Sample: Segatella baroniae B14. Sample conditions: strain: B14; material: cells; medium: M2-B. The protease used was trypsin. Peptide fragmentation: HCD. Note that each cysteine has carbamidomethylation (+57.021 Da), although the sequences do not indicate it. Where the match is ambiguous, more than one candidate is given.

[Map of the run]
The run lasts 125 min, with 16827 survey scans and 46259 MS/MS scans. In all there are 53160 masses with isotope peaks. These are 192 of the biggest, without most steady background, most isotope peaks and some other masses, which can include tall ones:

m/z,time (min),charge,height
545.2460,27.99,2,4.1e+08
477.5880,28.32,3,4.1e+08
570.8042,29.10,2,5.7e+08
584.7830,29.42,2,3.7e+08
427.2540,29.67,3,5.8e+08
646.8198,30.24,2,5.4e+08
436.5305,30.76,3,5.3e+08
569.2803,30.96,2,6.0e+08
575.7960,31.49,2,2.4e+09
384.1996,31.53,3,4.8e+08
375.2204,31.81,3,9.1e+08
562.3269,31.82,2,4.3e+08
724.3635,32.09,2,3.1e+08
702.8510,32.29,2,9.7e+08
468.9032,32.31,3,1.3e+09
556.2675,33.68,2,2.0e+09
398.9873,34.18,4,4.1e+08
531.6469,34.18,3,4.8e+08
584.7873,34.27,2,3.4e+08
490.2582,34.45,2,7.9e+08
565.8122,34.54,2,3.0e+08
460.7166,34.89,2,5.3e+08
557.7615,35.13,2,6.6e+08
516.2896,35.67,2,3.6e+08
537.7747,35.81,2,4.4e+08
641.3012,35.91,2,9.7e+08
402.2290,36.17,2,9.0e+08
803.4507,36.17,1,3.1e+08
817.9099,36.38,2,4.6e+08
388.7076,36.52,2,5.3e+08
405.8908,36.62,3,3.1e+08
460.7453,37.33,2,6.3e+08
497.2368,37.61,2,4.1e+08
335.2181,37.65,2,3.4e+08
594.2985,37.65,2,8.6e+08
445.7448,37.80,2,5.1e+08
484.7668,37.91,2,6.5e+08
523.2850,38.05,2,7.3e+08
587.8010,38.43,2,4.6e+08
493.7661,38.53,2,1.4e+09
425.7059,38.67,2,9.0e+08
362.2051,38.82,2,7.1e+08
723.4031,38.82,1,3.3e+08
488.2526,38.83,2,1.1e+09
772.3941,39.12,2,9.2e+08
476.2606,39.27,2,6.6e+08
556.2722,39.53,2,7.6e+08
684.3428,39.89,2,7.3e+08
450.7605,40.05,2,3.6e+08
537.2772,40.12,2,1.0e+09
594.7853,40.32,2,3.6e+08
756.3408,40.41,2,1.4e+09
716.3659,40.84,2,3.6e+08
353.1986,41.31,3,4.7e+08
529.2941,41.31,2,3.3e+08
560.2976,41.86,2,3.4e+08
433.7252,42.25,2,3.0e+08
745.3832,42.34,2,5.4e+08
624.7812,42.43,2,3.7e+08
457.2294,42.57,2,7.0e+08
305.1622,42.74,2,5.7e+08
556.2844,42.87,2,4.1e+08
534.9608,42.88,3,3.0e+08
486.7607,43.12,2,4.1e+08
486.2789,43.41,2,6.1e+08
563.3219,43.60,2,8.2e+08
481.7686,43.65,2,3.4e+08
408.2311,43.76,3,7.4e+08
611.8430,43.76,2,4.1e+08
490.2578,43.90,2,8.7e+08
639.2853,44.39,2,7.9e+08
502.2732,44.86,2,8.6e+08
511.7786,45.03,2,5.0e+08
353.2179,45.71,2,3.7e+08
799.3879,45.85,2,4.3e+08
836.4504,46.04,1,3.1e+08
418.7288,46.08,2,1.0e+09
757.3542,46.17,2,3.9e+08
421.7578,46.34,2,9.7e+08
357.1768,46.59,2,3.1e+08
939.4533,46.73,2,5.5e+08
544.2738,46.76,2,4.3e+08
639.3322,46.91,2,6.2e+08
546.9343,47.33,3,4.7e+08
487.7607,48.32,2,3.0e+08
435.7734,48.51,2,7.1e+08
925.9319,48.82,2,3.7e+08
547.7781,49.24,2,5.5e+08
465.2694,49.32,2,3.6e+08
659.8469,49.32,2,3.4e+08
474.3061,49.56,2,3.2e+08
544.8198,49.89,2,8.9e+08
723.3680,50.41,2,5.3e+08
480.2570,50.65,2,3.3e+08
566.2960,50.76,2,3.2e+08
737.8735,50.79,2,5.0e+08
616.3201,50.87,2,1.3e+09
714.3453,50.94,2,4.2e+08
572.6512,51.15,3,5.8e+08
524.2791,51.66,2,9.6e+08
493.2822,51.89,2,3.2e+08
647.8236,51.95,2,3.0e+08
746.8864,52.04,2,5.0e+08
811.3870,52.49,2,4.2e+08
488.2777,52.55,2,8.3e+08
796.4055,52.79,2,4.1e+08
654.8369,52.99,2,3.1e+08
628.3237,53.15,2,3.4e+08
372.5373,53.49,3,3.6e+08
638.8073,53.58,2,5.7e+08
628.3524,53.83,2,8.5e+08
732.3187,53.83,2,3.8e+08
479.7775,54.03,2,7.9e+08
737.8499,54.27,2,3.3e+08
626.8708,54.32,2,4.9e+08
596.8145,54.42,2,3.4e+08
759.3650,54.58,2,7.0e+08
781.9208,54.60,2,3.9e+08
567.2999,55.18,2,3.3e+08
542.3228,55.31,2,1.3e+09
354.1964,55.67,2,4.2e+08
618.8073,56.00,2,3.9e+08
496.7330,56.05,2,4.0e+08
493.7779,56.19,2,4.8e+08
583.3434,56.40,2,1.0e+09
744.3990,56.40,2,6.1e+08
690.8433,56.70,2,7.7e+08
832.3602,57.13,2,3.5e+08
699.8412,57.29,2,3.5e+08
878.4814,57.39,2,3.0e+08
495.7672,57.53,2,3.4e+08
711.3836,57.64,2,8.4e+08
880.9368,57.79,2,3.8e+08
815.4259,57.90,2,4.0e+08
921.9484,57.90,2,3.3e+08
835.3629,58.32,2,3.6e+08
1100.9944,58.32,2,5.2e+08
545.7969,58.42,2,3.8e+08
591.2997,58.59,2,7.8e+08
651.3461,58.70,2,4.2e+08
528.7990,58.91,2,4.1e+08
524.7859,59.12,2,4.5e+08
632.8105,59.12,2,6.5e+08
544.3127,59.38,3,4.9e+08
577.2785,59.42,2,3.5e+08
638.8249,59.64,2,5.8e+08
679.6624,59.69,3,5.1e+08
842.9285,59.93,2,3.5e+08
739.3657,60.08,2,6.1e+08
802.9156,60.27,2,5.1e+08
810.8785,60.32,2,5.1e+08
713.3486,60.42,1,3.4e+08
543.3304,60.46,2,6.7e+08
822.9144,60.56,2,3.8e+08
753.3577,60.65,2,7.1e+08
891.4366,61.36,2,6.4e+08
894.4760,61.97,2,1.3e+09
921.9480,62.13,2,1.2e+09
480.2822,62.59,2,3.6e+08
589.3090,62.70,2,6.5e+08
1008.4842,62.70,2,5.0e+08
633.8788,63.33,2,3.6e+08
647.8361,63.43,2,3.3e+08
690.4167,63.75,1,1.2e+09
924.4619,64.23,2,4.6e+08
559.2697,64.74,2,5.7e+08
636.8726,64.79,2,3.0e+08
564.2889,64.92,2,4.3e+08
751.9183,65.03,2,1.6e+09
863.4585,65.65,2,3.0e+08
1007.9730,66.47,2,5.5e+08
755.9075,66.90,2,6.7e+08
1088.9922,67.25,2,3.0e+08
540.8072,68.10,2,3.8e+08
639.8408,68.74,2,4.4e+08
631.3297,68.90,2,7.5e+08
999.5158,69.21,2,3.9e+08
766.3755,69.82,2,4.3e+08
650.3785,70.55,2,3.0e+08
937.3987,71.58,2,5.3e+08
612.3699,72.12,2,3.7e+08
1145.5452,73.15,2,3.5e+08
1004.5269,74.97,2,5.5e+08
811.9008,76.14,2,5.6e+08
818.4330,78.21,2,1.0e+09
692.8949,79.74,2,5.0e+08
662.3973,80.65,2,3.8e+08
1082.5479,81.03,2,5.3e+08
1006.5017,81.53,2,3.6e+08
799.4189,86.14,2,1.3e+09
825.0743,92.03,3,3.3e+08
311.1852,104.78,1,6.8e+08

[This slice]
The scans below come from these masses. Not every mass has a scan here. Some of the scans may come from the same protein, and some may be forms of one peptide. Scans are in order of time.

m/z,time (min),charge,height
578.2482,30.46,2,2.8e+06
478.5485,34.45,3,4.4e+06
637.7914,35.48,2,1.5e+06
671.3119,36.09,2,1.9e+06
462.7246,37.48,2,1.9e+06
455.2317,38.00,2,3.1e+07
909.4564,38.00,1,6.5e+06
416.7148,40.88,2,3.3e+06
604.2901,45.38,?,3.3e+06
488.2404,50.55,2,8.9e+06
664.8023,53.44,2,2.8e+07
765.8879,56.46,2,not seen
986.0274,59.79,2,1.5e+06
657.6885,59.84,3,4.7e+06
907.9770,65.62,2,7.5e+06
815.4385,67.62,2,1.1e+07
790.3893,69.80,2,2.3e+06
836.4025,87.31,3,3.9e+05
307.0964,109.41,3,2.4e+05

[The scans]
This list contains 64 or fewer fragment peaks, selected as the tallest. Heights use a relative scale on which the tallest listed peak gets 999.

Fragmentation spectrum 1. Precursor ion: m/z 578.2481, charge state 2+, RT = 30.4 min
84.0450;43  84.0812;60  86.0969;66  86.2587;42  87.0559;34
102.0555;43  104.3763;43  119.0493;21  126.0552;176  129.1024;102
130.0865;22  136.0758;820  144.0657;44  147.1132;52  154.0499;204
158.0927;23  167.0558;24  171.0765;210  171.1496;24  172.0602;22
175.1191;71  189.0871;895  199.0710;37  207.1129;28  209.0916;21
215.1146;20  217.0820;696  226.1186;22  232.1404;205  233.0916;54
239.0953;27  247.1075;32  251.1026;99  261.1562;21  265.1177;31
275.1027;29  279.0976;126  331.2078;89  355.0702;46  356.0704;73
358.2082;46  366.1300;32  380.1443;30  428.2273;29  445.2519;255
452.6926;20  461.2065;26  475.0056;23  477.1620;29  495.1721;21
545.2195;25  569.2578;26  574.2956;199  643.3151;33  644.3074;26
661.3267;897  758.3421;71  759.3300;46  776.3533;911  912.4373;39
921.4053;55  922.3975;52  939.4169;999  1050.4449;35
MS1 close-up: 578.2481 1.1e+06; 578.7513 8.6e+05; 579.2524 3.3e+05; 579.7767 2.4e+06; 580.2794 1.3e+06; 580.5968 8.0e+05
Identified fragments:
y1: 175.12
y2: 232.14
y3: 331.21
y4: 445.25
y5: 574.30
y6: 661.33
y7: 776.35
y8: 939.42
b2: 217.08
b3: 380.14
b4: 495.17
y1-NH3: 158.09
y2-NH3: 215.11
y4-NH3: 428.23
y6-H2O: 643.32
y7-H2O: 758.34
y7-NH3: 759.33
y8-H2O: 921.41
y8-NH3: 922.40
y8-H2O 2+: 461.21
y9-H2O: 1050.44
b2-H2O: 199.07
b4-H2O: 477.16
a2: 189.09
YD-CO internal: 251.10
YD internal: 279.10
YDS internal: 366.13
imm. E-H2O: 84.05
imm. N: 87.06
imm. E: 102.06
imm. Y: 136.08
What it could be:
1. SEYDSENVGR (prob. 0.99)

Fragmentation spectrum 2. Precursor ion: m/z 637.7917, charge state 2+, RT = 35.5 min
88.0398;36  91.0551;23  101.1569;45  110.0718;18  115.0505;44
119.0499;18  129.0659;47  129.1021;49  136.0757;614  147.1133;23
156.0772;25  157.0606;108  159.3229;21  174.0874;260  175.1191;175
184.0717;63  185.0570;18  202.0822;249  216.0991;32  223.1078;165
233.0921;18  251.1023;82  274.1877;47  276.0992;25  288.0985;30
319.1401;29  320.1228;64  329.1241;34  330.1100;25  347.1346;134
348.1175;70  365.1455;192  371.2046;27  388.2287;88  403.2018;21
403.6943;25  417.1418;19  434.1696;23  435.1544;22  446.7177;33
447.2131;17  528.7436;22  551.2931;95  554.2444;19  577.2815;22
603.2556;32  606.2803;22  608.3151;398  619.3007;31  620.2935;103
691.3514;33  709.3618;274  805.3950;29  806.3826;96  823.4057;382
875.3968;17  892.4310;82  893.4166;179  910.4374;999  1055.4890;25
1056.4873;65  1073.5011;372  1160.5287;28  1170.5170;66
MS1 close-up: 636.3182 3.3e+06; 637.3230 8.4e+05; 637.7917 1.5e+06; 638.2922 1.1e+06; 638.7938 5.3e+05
Identified fragments:
y1: 175.12
y2: 274.19
y3: 388.23
y4: 551.29
y5: 608.32
y6: 709.36
y7: 823.41
y8: 910.44
y9: 1073.50
y10: 1160.53
b2: 202.08
b3: 365.15
y3-NH3: 371.20
y6-H2O: 691.35
y7-H2O: 805.40
y7-NH3: 806.38
y7-H2O 2+: 403.20
y7-NH3 2+: 403.69
y8-H2O: 892.43
y8-NH3: 893.42
y8-H2O 2+: 446.72
y8-NH3 2+: 447.21
y9-H2O: 1055.49
y9-NH3 2+: 528.74
b2-H2O: 184.07
b2-NH3: 185.06
b3-H2O: 347.13
b3-NH3: 348.12
b4-H2O: 434.17
b4-NH3: 435.15
a2: 174.09
NT internal: 216.10
SY-CO internal: 223.11
SY-H2O internal: 233.09
SY internal: 251.10
imm. Y: 136.08
What it could be:
1. NSYSNTGYNVR (prob. 0.99)

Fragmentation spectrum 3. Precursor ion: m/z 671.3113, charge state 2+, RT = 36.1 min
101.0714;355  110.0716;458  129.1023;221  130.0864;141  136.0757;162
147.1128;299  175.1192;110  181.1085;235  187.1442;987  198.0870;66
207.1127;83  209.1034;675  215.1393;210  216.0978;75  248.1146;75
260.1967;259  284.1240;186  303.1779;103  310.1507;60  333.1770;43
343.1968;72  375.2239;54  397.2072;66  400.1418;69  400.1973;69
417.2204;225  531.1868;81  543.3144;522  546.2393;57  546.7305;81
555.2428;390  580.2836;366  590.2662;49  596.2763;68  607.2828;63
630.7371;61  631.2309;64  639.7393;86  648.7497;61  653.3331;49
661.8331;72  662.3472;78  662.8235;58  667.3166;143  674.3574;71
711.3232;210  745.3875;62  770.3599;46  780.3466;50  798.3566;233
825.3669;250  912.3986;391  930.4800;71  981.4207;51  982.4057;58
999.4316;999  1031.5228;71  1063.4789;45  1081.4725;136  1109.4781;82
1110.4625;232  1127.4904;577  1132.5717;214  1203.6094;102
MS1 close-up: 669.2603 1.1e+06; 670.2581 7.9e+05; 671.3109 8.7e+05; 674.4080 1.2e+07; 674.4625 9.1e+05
Identified fragments:
y1: 175.12
y2: 303.18
y3: 417.22
y4: 580.28
y5: 711.32
y6: 825.37
y7: 912.40
y8: 999.43
y9: 1127.49
b2: 215.14
b3: 343.20
y3-NH3: 400.20
y8-H2O: 981.42
y8-NH3: 982.41
y9-H2O: 1109.48
y9-NH3: 1110.46
y9-H2O 2+: 555.24
a2: 187.14
QS-H2O internal: 198.09
QS internal: 216.10
imm. Q: 101.07
imm. Y: 136.08
What it could be:
1. TLQSSNMYNQR (prob. 0.99)

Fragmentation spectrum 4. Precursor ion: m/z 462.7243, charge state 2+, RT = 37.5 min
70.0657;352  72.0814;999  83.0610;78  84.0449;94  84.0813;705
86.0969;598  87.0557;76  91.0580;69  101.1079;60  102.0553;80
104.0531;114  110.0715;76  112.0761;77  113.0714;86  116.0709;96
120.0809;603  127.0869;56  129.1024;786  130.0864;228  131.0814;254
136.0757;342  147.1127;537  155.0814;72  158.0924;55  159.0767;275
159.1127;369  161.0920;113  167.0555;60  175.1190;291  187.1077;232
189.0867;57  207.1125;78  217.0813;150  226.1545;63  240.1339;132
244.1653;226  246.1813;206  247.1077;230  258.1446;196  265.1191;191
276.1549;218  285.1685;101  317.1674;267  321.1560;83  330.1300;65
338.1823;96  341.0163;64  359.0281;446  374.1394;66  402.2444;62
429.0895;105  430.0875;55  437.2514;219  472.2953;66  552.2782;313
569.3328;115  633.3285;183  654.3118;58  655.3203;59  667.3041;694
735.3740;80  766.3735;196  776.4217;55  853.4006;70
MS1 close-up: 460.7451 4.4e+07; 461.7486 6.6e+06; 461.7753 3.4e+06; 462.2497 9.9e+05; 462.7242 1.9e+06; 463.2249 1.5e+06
Identified fragments:
y1: 175.12
y2: 338.18
y3: 437.25
y4: 552.28
y5: 667.30
y6: 766.37
y7: 853.40
b2: 159.08
b3: 258.14
y1-NH3: 158.09
y2-NH3: 321.16
b3-H2O: 240.13
a2: 131.08
VDD internal: 330.13
imm. V: 72.08
imm. Y: 136.08
What it could be:
1. ASVDDVYR (prob. 0.99)

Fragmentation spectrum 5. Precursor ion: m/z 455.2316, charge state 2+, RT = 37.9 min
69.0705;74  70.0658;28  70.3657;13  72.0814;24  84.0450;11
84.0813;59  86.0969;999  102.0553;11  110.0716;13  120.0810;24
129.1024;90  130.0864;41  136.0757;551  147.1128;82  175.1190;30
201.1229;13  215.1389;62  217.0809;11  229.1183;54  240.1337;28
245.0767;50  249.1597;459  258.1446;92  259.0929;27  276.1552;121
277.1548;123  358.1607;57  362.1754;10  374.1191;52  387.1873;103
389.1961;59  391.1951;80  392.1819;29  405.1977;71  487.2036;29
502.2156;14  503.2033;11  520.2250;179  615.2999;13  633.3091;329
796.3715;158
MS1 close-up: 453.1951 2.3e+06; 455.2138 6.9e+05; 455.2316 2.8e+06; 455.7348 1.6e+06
Identified fragments:
y1: 147.11
y2: 276.16
y3: 405.20
y4: 520.23
y5: 633.31
y6: 796.37
b2: 277.15
y1-H2O: 129.10
y1-NH3: 130.09
y2-H2O: 258.14
y3-H2O: 387.19
y4-H2O: 502.22
y4-NH3: 503.20
y5-H2O: 615.30
a2: 249.16
ID-CO internal: 201.12
DE-CO internal: 217.08
ID internal: 229.12
DE internal: 245.08
EE internal: 259.09
IDE internal: 358.16
DEE internal: 374.12
YID internal: 392.18
IDEE internal: 487.20
imm. E-H2O: 84.05
imm. K-NH3: 84.08
imm. L/I: 86.10
imm. E: 102.06
imm. Y: 136.08
What it could be:
1. IYIDEEK (prob. 0.99)

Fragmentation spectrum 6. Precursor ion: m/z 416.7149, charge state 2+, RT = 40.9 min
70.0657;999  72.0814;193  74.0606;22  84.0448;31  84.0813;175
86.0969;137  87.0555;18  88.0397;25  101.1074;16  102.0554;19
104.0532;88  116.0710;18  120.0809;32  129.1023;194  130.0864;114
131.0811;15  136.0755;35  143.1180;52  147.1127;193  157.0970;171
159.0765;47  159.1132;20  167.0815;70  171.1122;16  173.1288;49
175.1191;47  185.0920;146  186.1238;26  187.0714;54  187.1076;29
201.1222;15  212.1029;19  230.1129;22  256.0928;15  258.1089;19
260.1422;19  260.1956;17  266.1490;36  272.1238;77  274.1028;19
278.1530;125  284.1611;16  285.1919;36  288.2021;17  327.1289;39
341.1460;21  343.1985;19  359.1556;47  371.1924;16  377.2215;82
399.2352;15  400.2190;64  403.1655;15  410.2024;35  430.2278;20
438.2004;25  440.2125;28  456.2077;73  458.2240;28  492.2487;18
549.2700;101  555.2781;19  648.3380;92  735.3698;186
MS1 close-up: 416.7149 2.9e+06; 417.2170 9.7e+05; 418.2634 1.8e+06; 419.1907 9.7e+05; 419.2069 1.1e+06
Identified fragments:
y1: 147.11
y2: 278.15
y3: 377.22
y4: 492.25
y5: 549.27
y6: 648.34
y7: 735.37
b2: 185.09
b3: 284.16
b5: 456.21
b6: 555.28
y1-H2O: 129.10
y1-NH3: 130.09
y2-H2O: 260.14
b2-H2O: 167.08
b3-H2O: 266.15
b5-H2O: 438.20
a2: 157.10
SV-CO internal: 159.11
SV internal: 187.11
VGD internal: 272.12
SVGD internal: 359.16
VGDV internal: 371.19
GDVM internal: 403.17
imm. P: 70.07
imm. V: 72.08
imm. K-NH3: 84.08
imm. D: 88.04
imm. K: 101.11
imm. M: 104.05
What it could be:
1. PSVGDVMK (prob. 0.99)

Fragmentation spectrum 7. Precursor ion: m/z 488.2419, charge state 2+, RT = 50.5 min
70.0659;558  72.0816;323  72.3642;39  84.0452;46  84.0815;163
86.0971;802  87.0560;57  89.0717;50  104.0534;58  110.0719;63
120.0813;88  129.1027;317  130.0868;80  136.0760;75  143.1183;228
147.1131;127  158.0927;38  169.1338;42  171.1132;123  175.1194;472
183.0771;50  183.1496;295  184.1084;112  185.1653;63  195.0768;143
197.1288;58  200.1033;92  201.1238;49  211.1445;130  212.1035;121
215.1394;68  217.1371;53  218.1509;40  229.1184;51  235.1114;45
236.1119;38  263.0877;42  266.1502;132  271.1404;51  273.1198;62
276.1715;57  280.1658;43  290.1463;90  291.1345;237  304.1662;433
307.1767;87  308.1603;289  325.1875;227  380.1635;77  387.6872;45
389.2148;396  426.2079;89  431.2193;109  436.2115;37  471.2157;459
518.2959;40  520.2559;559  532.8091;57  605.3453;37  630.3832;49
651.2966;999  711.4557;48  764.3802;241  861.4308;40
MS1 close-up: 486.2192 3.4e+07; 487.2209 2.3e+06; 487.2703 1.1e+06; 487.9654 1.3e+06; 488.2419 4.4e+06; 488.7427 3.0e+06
Identified fragments:
y1: 175.12
y2: 290.15
y3: 389.21
y4: 520.26
y5: 651.30
y6: 764.38
y7: 861.43
y7 2+: 431.22
b2: 212.10
b3: 325.19
y1-NH3: 158.09
y2-NH3: 273.12
b2-NH3: 195.08
b3-H2O: 307.18
b3-NH3: 308.16
a1: 87.06
a2: 184.11
PI-CO internal: 183.15
PI internal: 211.14
MM internal: 263.09
imm. P: 70.07
imm. V: 72.08
imm. L/I: 86.10
imm. M: 104.05
What it could be:
1. NPIMMVDR (prob. 0.99)

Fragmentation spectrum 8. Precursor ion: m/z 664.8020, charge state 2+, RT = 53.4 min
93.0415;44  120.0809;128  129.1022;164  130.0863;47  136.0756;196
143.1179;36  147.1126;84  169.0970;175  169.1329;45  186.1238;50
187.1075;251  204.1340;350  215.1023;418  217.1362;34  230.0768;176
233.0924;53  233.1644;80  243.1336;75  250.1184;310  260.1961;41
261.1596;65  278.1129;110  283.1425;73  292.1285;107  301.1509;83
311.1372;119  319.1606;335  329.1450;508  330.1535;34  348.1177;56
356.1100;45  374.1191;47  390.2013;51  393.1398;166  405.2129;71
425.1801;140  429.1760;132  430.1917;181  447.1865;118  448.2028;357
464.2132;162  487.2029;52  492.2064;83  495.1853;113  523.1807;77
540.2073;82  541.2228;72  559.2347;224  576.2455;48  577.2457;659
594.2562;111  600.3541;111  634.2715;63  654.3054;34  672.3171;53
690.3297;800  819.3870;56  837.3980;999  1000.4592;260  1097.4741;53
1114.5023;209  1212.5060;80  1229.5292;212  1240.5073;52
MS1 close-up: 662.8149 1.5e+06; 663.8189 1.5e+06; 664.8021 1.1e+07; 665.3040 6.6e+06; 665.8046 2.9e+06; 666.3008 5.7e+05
Identified fragments:
y1: 147.11
y2: 204.13
y3: 319.16
y4: 448.20
y5: 577.25
y6: 690.33
y7: 837.40
y8: 1000.46
y9: 1114.50
y10: 1229.53
b2: 215.10
b3: 329.15
b4: 492.21
y1-H2O: 129.10
y1-NH3: 130.09
y2-H2O: 186.12
y4-H2O: 430.19
y5-H2O: 559.23
y6-H2O: 672.32
y7-H2O: 819.39
y9-NH3: 1097.47
y10-NH3: 1212.51
b3-H2O: 311.14
a2: 187.11
a3: 301.15
a4: 464.21
DN internal: 230.08
FI-CO internal: 233.16
IE internal: 243.13
NY-CO internal: 250.12
FI internal: 261.16
NY internal: 278.11
EED-H2O internal: 356.11
EED internal: 374.12
FIE internal: 390.20
DNY internal: 393.14
NYF internal: 425.18
IEED internal: 487.20
DNYF internal: 540.21
imm. F: 120.08
imm. Y: 136.08
What it could be:
1. VDNYFIEEDGK (prob. 0.99)

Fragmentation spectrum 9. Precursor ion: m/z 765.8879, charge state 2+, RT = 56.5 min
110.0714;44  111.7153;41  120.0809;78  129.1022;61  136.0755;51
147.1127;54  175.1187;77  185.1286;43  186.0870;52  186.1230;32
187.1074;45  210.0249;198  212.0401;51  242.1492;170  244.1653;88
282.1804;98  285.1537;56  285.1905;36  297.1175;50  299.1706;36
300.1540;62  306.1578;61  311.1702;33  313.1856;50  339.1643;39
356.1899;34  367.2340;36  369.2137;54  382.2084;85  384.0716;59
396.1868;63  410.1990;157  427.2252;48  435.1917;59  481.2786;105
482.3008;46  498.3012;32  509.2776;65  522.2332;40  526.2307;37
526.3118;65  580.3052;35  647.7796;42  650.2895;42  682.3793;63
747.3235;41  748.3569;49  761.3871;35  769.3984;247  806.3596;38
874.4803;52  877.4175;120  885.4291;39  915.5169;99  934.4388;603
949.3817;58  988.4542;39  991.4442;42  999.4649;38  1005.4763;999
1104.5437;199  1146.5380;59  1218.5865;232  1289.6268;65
Identified fragments:
y1: 175.12
y2: 306.16
y4: 522.23
y5: 650.29
y7: 877.42
y8: 934.44
y9: 1005.48
y10: 1104.54
y11: 1218.59
y12: 1289.63
b3: 242.15
b4: 313.19
b5: 427.23
y9-NH3: 988.45
b5-NH3: 410.20
b7-NH3: 580.31
a4: 285.19
LA internal: 185.13
AN internal: 186.09
ANV internal: 285.15
LAN internal: 299.17
LNQ internal: 356.19
What it could be:
1. AGLANVAGLNQSEMR (prob. 0.99)

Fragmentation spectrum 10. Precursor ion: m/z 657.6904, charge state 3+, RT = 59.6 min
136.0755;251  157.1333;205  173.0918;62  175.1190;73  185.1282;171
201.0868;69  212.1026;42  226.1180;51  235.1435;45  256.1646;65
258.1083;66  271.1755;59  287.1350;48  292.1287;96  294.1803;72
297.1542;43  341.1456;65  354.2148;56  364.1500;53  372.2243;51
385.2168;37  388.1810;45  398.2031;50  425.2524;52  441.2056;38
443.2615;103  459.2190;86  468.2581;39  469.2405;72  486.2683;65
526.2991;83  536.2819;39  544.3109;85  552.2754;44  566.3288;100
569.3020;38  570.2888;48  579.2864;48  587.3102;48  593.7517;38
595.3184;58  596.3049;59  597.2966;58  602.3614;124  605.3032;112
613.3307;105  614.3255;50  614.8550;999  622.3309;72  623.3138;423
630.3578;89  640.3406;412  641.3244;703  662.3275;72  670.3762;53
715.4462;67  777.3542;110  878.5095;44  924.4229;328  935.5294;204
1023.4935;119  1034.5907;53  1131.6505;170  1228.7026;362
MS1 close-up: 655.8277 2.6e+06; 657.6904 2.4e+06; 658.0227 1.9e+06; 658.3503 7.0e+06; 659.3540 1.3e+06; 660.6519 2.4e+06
Identified fragments:
y1: 175.12
y5: 602.36
y6: 715.45
y7: 878.51
y8: 935.53
y9: 1034.59
y10: 1131.65
y10 2+: 566.33
y11: 1228.70
y11 2+: 614.86
b2: 185.13
b3: 256.16
y12-H2O 2+: 670.38
b7-H2O: 596.30
a2: 157.13
AEG internal: 258.11
PPV internal: 294.18
imm. Y: 136.08
What it could be:
1. ALAEGATEPPVGYIGEIKR (prob. 0.99)

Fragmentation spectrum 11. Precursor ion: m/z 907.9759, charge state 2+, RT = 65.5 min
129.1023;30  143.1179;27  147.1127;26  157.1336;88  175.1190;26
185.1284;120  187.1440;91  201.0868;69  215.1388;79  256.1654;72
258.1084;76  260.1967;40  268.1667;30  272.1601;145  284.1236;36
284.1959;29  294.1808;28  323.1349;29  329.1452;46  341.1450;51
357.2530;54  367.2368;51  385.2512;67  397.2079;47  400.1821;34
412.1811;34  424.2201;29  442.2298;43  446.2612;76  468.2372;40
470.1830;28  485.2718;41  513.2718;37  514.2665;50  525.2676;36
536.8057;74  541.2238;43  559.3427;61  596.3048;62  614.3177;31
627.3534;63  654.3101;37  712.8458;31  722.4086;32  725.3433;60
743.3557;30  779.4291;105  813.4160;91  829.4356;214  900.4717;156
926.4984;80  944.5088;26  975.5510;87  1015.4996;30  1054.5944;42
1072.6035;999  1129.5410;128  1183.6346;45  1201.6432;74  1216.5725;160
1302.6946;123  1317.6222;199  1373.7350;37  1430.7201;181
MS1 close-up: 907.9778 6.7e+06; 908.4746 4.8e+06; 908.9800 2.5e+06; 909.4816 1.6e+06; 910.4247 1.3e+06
Against scan 10, the neutral mass is about 156.11 Da lighter. Recurring here: scan 10's b2 and b3. Moved by the same mass: scan 10's y6 to 559.34 (y5 here), y7 to 722.41 (y6 here), y8 to 779.43 (y7 here), y10 to 975.55 (y9 here), y11 to 1072.60 (y10 here).
Identified fragments:
y1: 147.11
y2: 260.20
y4: 446.26
y5: 559.34
y6: 722.41
y7: 779.43
y9: 975.55
y10: 1072.60
y10 2+: 536.81
y11: 1201.64
y12: 1302.69
y13: 1373.74
b2: 185.13
b3: 256.17
b5: 442.23
b6: 513.27
b7: 614.32
b8: 743.36
y1-H2O: 129.10
y10-H2O: 1054.59
y11-H2O: 1183.63
b5-H2O: 424.22
b7-H2O: 596.30
b8-H2O: 725.34
a2: 157.13
a6: 485.27
AE internal: 201.09
AEG internal: 258.11
PPV internal: 294.18
AEGA internal: 329.15
PPVGY internal: 514.27
PPVGYI internal: 627.35
What it could be:
1. ALAEGATEPPVGYIGEIK (prob. 0.99)

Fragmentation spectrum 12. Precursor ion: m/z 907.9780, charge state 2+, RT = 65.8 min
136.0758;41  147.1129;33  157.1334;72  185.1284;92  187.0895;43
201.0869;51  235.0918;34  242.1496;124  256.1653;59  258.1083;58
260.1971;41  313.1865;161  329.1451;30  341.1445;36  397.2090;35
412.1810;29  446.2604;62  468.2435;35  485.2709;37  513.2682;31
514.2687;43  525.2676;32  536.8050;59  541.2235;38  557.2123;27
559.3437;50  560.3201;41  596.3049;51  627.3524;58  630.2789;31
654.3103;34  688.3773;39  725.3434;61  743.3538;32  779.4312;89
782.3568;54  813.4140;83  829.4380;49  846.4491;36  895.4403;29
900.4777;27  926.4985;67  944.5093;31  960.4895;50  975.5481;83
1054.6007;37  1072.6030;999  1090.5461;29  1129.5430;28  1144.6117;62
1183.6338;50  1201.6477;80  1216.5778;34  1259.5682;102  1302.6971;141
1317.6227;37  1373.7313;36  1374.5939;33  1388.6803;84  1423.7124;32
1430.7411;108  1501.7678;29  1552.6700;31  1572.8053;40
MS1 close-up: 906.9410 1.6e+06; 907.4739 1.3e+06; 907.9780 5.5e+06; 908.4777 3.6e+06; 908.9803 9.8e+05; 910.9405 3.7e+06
The same precursor as scan 11 and at about the same time. Recurring here: scan 11's y5, y7, y9, y10, y10 2+, y11, y12 and y13.
Identified fragments:
y1: 147.11
y2: 260.20
y4: 446.26
y5: 559.34
y7: 779.43
y9: 975.55
y10: 1072.60
y10 2+: 536.81
y11: 1201.65
y12: 1302.70
y13: 1373.73
y14: 1430.74
b2: 185.13
b3: 256.17
b6: 513.27
b8: 743.35
y10-H2O: 1054.60
y11-H2O: 1183.63
b7-H2O: 596.30
b8-H2O: 725.34
a2: 157.13
a6: 485.27
AE internal: 201.09
AEG internal: 258.11
AEGA internal: 329.15
PPVGY internal: 514.27
PPVGYI internal: 627.35
imm. Y: 136.08
What it could be:
1. ALAEGATEPPVGYIGEIK (prob. 0.99)

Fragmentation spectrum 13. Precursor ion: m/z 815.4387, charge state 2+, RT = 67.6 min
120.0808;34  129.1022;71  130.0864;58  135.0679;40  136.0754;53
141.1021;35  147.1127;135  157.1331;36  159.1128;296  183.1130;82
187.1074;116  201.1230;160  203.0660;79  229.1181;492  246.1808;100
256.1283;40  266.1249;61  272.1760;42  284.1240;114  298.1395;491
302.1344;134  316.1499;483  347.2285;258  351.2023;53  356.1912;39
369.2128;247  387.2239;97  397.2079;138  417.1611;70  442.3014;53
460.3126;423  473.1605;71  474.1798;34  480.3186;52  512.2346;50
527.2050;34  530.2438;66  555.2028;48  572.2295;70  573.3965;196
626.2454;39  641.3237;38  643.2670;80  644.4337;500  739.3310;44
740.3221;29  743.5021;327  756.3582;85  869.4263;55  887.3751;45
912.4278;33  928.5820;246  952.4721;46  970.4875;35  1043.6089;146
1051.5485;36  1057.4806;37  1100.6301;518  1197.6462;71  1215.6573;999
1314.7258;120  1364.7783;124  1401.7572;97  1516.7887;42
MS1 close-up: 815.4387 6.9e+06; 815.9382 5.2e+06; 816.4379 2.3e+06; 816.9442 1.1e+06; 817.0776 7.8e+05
Identified fragments:
y1: 147.11
y2: 246.18
y3: 347.23
y4: 460.31
y5: 573.40
y6: 644.43
y7: 743.50
y9: 928.58
y10: 1043.61
y11: 1100.63
y12: 1215.66
y13: 1314.73
y14: 1401.76
y15: 1516.79
b2: 229.12
b3: 316.15
b5: 530.24
b9: 887.38
b11: 1057.48
y1-H2O: 129.10
y1-NH3: 130.09
y4-H2O: 442.30
y12-H2O: 1197.65
b3-H2O: 298.14
b4-H2O: 397.21
b5-H2O: 512.23
a2: 201.12
SV-CO internal: 159.11
SV internal: 187.11
DS internal: 203.07
DSV-H2O internal: 284.12
DSV internal: 302.13
NAVA internal: 356.19
DSVD internal: 417.16
What it could be:
1. LDSVDGDNAVAILTVK (prob. 0.99)

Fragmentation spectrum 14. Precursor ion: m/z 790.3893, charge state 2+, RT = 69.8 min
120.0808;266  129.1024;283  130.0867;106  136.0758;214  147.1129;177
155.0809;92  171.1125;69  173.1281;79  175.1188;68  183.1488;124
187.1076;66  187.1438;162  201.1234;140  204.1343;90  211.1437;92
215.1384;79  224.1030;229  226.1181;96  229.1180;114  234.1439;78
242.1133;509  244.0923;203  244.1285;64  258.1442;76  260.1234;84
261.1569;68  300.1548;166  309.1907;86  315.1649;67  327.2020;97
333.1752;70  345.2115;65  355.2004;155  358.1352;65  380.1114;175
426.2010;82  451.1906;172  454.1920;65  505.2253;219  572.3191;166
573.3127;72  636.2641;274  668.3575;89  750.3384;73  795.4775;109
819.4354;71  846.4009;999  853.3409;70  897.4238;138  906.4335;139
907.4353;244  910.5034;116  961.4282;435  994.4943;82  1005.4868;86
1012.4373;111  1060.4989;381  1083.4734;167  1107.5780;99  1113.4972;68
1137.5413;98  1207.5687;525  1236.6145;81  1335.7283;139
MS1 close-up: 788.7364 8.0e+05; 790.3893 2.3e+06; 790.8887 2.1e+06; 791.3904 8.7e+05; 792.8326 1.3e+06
Identified fragments:
y1: 147.11
y2: 204.13
y3: 333.18
y5: 505.23
y6: 636.26
y8: 846.40
y9: 961.43
y10: 1060.50
y11: 1207.57
b3: 260.12
y1-H2O: 129.10
y1-NH3: 130.09
y2-NH3: 187.11
y3-H2O: 315.16
b3-H2O: 242.11
b4-H2O: 355.20
PI-CO internal: 183.15
TI-CO internal: 187.14
PI internal: 211.14
TI internal: 215.14
imm. F: 120.08
What it could be:
1. GTTIFVDPIMGDEGK (prob. 0.99)

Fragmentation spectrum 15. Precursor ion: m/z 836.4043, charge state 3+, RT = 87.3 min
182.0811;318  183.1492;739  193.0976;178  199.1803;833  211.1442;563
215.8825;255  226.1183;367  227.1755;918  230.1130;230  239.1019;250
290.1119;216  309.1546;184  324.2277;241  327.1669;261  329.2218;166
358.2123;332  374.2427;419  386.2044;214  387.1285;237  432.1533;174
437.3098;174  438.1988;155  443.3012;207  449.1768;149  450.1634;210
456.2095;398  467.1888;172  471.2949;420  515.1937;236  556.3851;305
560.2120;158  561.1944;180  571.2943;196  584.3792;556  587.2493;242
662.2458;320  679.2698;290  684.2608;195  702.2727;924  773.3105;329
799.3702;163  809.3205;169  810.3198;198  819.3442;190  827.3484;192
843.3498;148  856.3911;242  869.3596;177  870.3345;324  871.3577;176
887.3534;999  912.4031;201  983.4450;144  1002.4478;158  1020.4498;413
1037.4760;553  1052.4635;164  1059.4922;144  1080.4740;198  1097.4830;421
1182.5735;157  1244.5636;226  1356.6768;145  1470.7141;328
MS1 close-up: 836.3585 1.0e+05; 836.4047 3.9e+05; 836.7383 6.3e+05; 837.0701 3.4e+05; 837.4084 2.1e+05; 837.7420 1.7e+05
Identified fragments:
y1: 182.08
y2: 239.10
y4: 467.19
y7: 827.35
y9: 1037.48
b2: 227.18
b3: 374.24
b4: 471.29
b5: 584.38
b12: 1356.68
b13: 1470.71
y4-H2O: 449.18
y4-NH3: 450.16
y6-NH3: 679.27
y7-H2O: 809.32
y7-NH3: 810.32
y9-NH3: 1020.45
a2: 199.18
a4: 443.30
a5: 556.39
PQT-H2O internal: 309.15
PQT internal: 327.17
LFP internal: 358.21
MDAN internal: 432.15
PQTE internal: 456.21
PQTEM internal: 587.25
PQTEMD internal: 702.27
What it could be:
1. LLFPIPQTEMDANPLMTQNNGY (prob. 0.90)

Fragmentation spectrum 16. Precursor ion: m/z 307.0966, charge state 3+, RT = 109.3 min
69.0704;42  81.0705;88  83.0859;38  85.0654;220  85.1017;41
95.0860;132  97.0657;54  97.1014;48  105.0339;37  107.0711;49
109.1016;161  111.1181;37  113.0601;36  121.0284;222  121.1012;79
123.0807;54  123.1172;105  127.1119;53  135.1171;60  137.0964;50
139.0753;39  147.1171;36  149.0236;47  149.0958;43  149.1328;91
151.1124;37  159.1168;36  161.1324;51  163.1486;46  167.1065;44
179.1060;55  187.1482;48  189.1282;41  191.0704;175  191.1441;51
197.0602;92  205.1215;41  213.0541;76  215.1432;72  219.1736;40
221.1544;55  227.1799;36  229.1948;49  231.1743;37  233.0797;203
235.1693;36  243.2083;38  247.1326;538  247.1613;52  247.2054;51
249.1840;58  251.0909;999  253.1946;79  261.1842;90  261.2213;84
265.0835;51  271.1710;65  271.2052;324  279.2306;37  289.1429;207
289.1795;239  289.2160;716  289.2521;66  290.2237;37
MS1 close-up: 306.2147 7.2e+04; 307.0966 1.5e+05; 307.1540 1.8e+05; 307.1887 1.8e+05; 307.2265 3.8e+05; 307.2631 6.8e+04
Identified fragments: none made
What it could be: unidentified

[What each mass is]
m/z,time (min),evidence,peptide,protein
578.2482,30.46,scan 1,SEYDSENVGR,RagB/SusD domain protein (D8E0M2)
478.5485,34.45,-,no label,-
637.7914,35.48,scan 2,NSYSNTGYNVR,RagB/SusD domain protein (D8E0M2)
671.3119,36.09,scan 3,TLQSSNMYNQR,RagB/SusD domain protein (D8E0M2)
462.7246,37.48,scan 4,ASVDDVYR,RagB/SusD domain protein (D8E0M2)
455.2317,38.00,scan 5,IYIDEEK,Putative beta-hydroxyacyl-(Acyl-carrier-protein) dehydratase (D8DVZ6)
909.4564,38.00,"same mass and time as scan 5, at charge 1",IYIDEEK,Putative beta-hydroxyacyl-(Acyl-carrier-protein) dehydratase (D8DVZ6)
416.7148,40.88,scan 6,PSVGDVMK,Putative beta-hydroxyacyl-(Acyl-carrier-protein) dehydratase (D8DVZ6)
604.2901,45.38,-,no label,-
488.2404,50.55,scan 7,NPIMMVDR,Putative beta-hydroxyacyl-(Acyl-carrier-protein) dehydratase (D8DVZ6)
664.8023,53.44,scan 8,VDNYFIEEDGK,Putative beta-hydroxyacyl-(Acyl-carrier-protein) dehydratase (D8DVZ6)
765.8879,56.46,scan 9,AGLANVAGLNQSEMR,RagB/SusD domain protein (D8E0M2)
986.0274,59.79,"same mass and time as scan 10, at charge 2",ALAEGATEPPVGYIGEIKR,Putative beta-hydroxyacyl-(Acyl-carrier-protein) dehydratase (D8DVZ6)
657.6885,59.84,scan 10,ALAEGATEPPVGYIGEIKR,Putative beta-hydroxyacyl-(Acyl-carrier-protein) dehydratase (D8DVZ6)
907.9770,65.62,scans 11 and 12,ALAEGATEPPVGYIGEIK,Putative beta-hydroxyacyl-(Acyl-carrier-protein) dehydratase (D8DVZ6)
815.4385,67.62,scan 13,LDSVDGDNAVAILTVK,Putative beta-hydroxyacyl-(Acyl-carrier-protein) dehydratase (D8DVZ6)
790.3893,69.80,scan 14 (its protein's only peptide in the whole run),GTTIFVDPIMGDEGK,pyridoxal kinase (D8DXD0) (rests on one peptide)
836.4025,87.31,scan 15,LLFPIPQTEMDANPLMTQNNGY,RagB/SusD domain protein (D8E0M2)
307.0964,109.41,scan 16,no label,-

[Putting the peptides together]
- Scans 1, 2, 3, 4, 9 and 15: 6 peptides of RagB/SusD domain protein (PBR_0847, D8E0M2, Segatella baroniae). These scans cover residues 48-58, 172-179, 196-205, 345-355, 410-424 and 471-492 of its 492 residues.
- Scans 5, 6, 7, 8, 10, 11, 12 and 13: 7 peptides of Putative beta-hydroxyacyl-(Acyl-carrier-protein) dehydratase (PBR_1717, D8DVZ6, Segatella baroniae). These scans cover residues 14-48, 70-88, 95-102 and 135-141 of its 141 residues.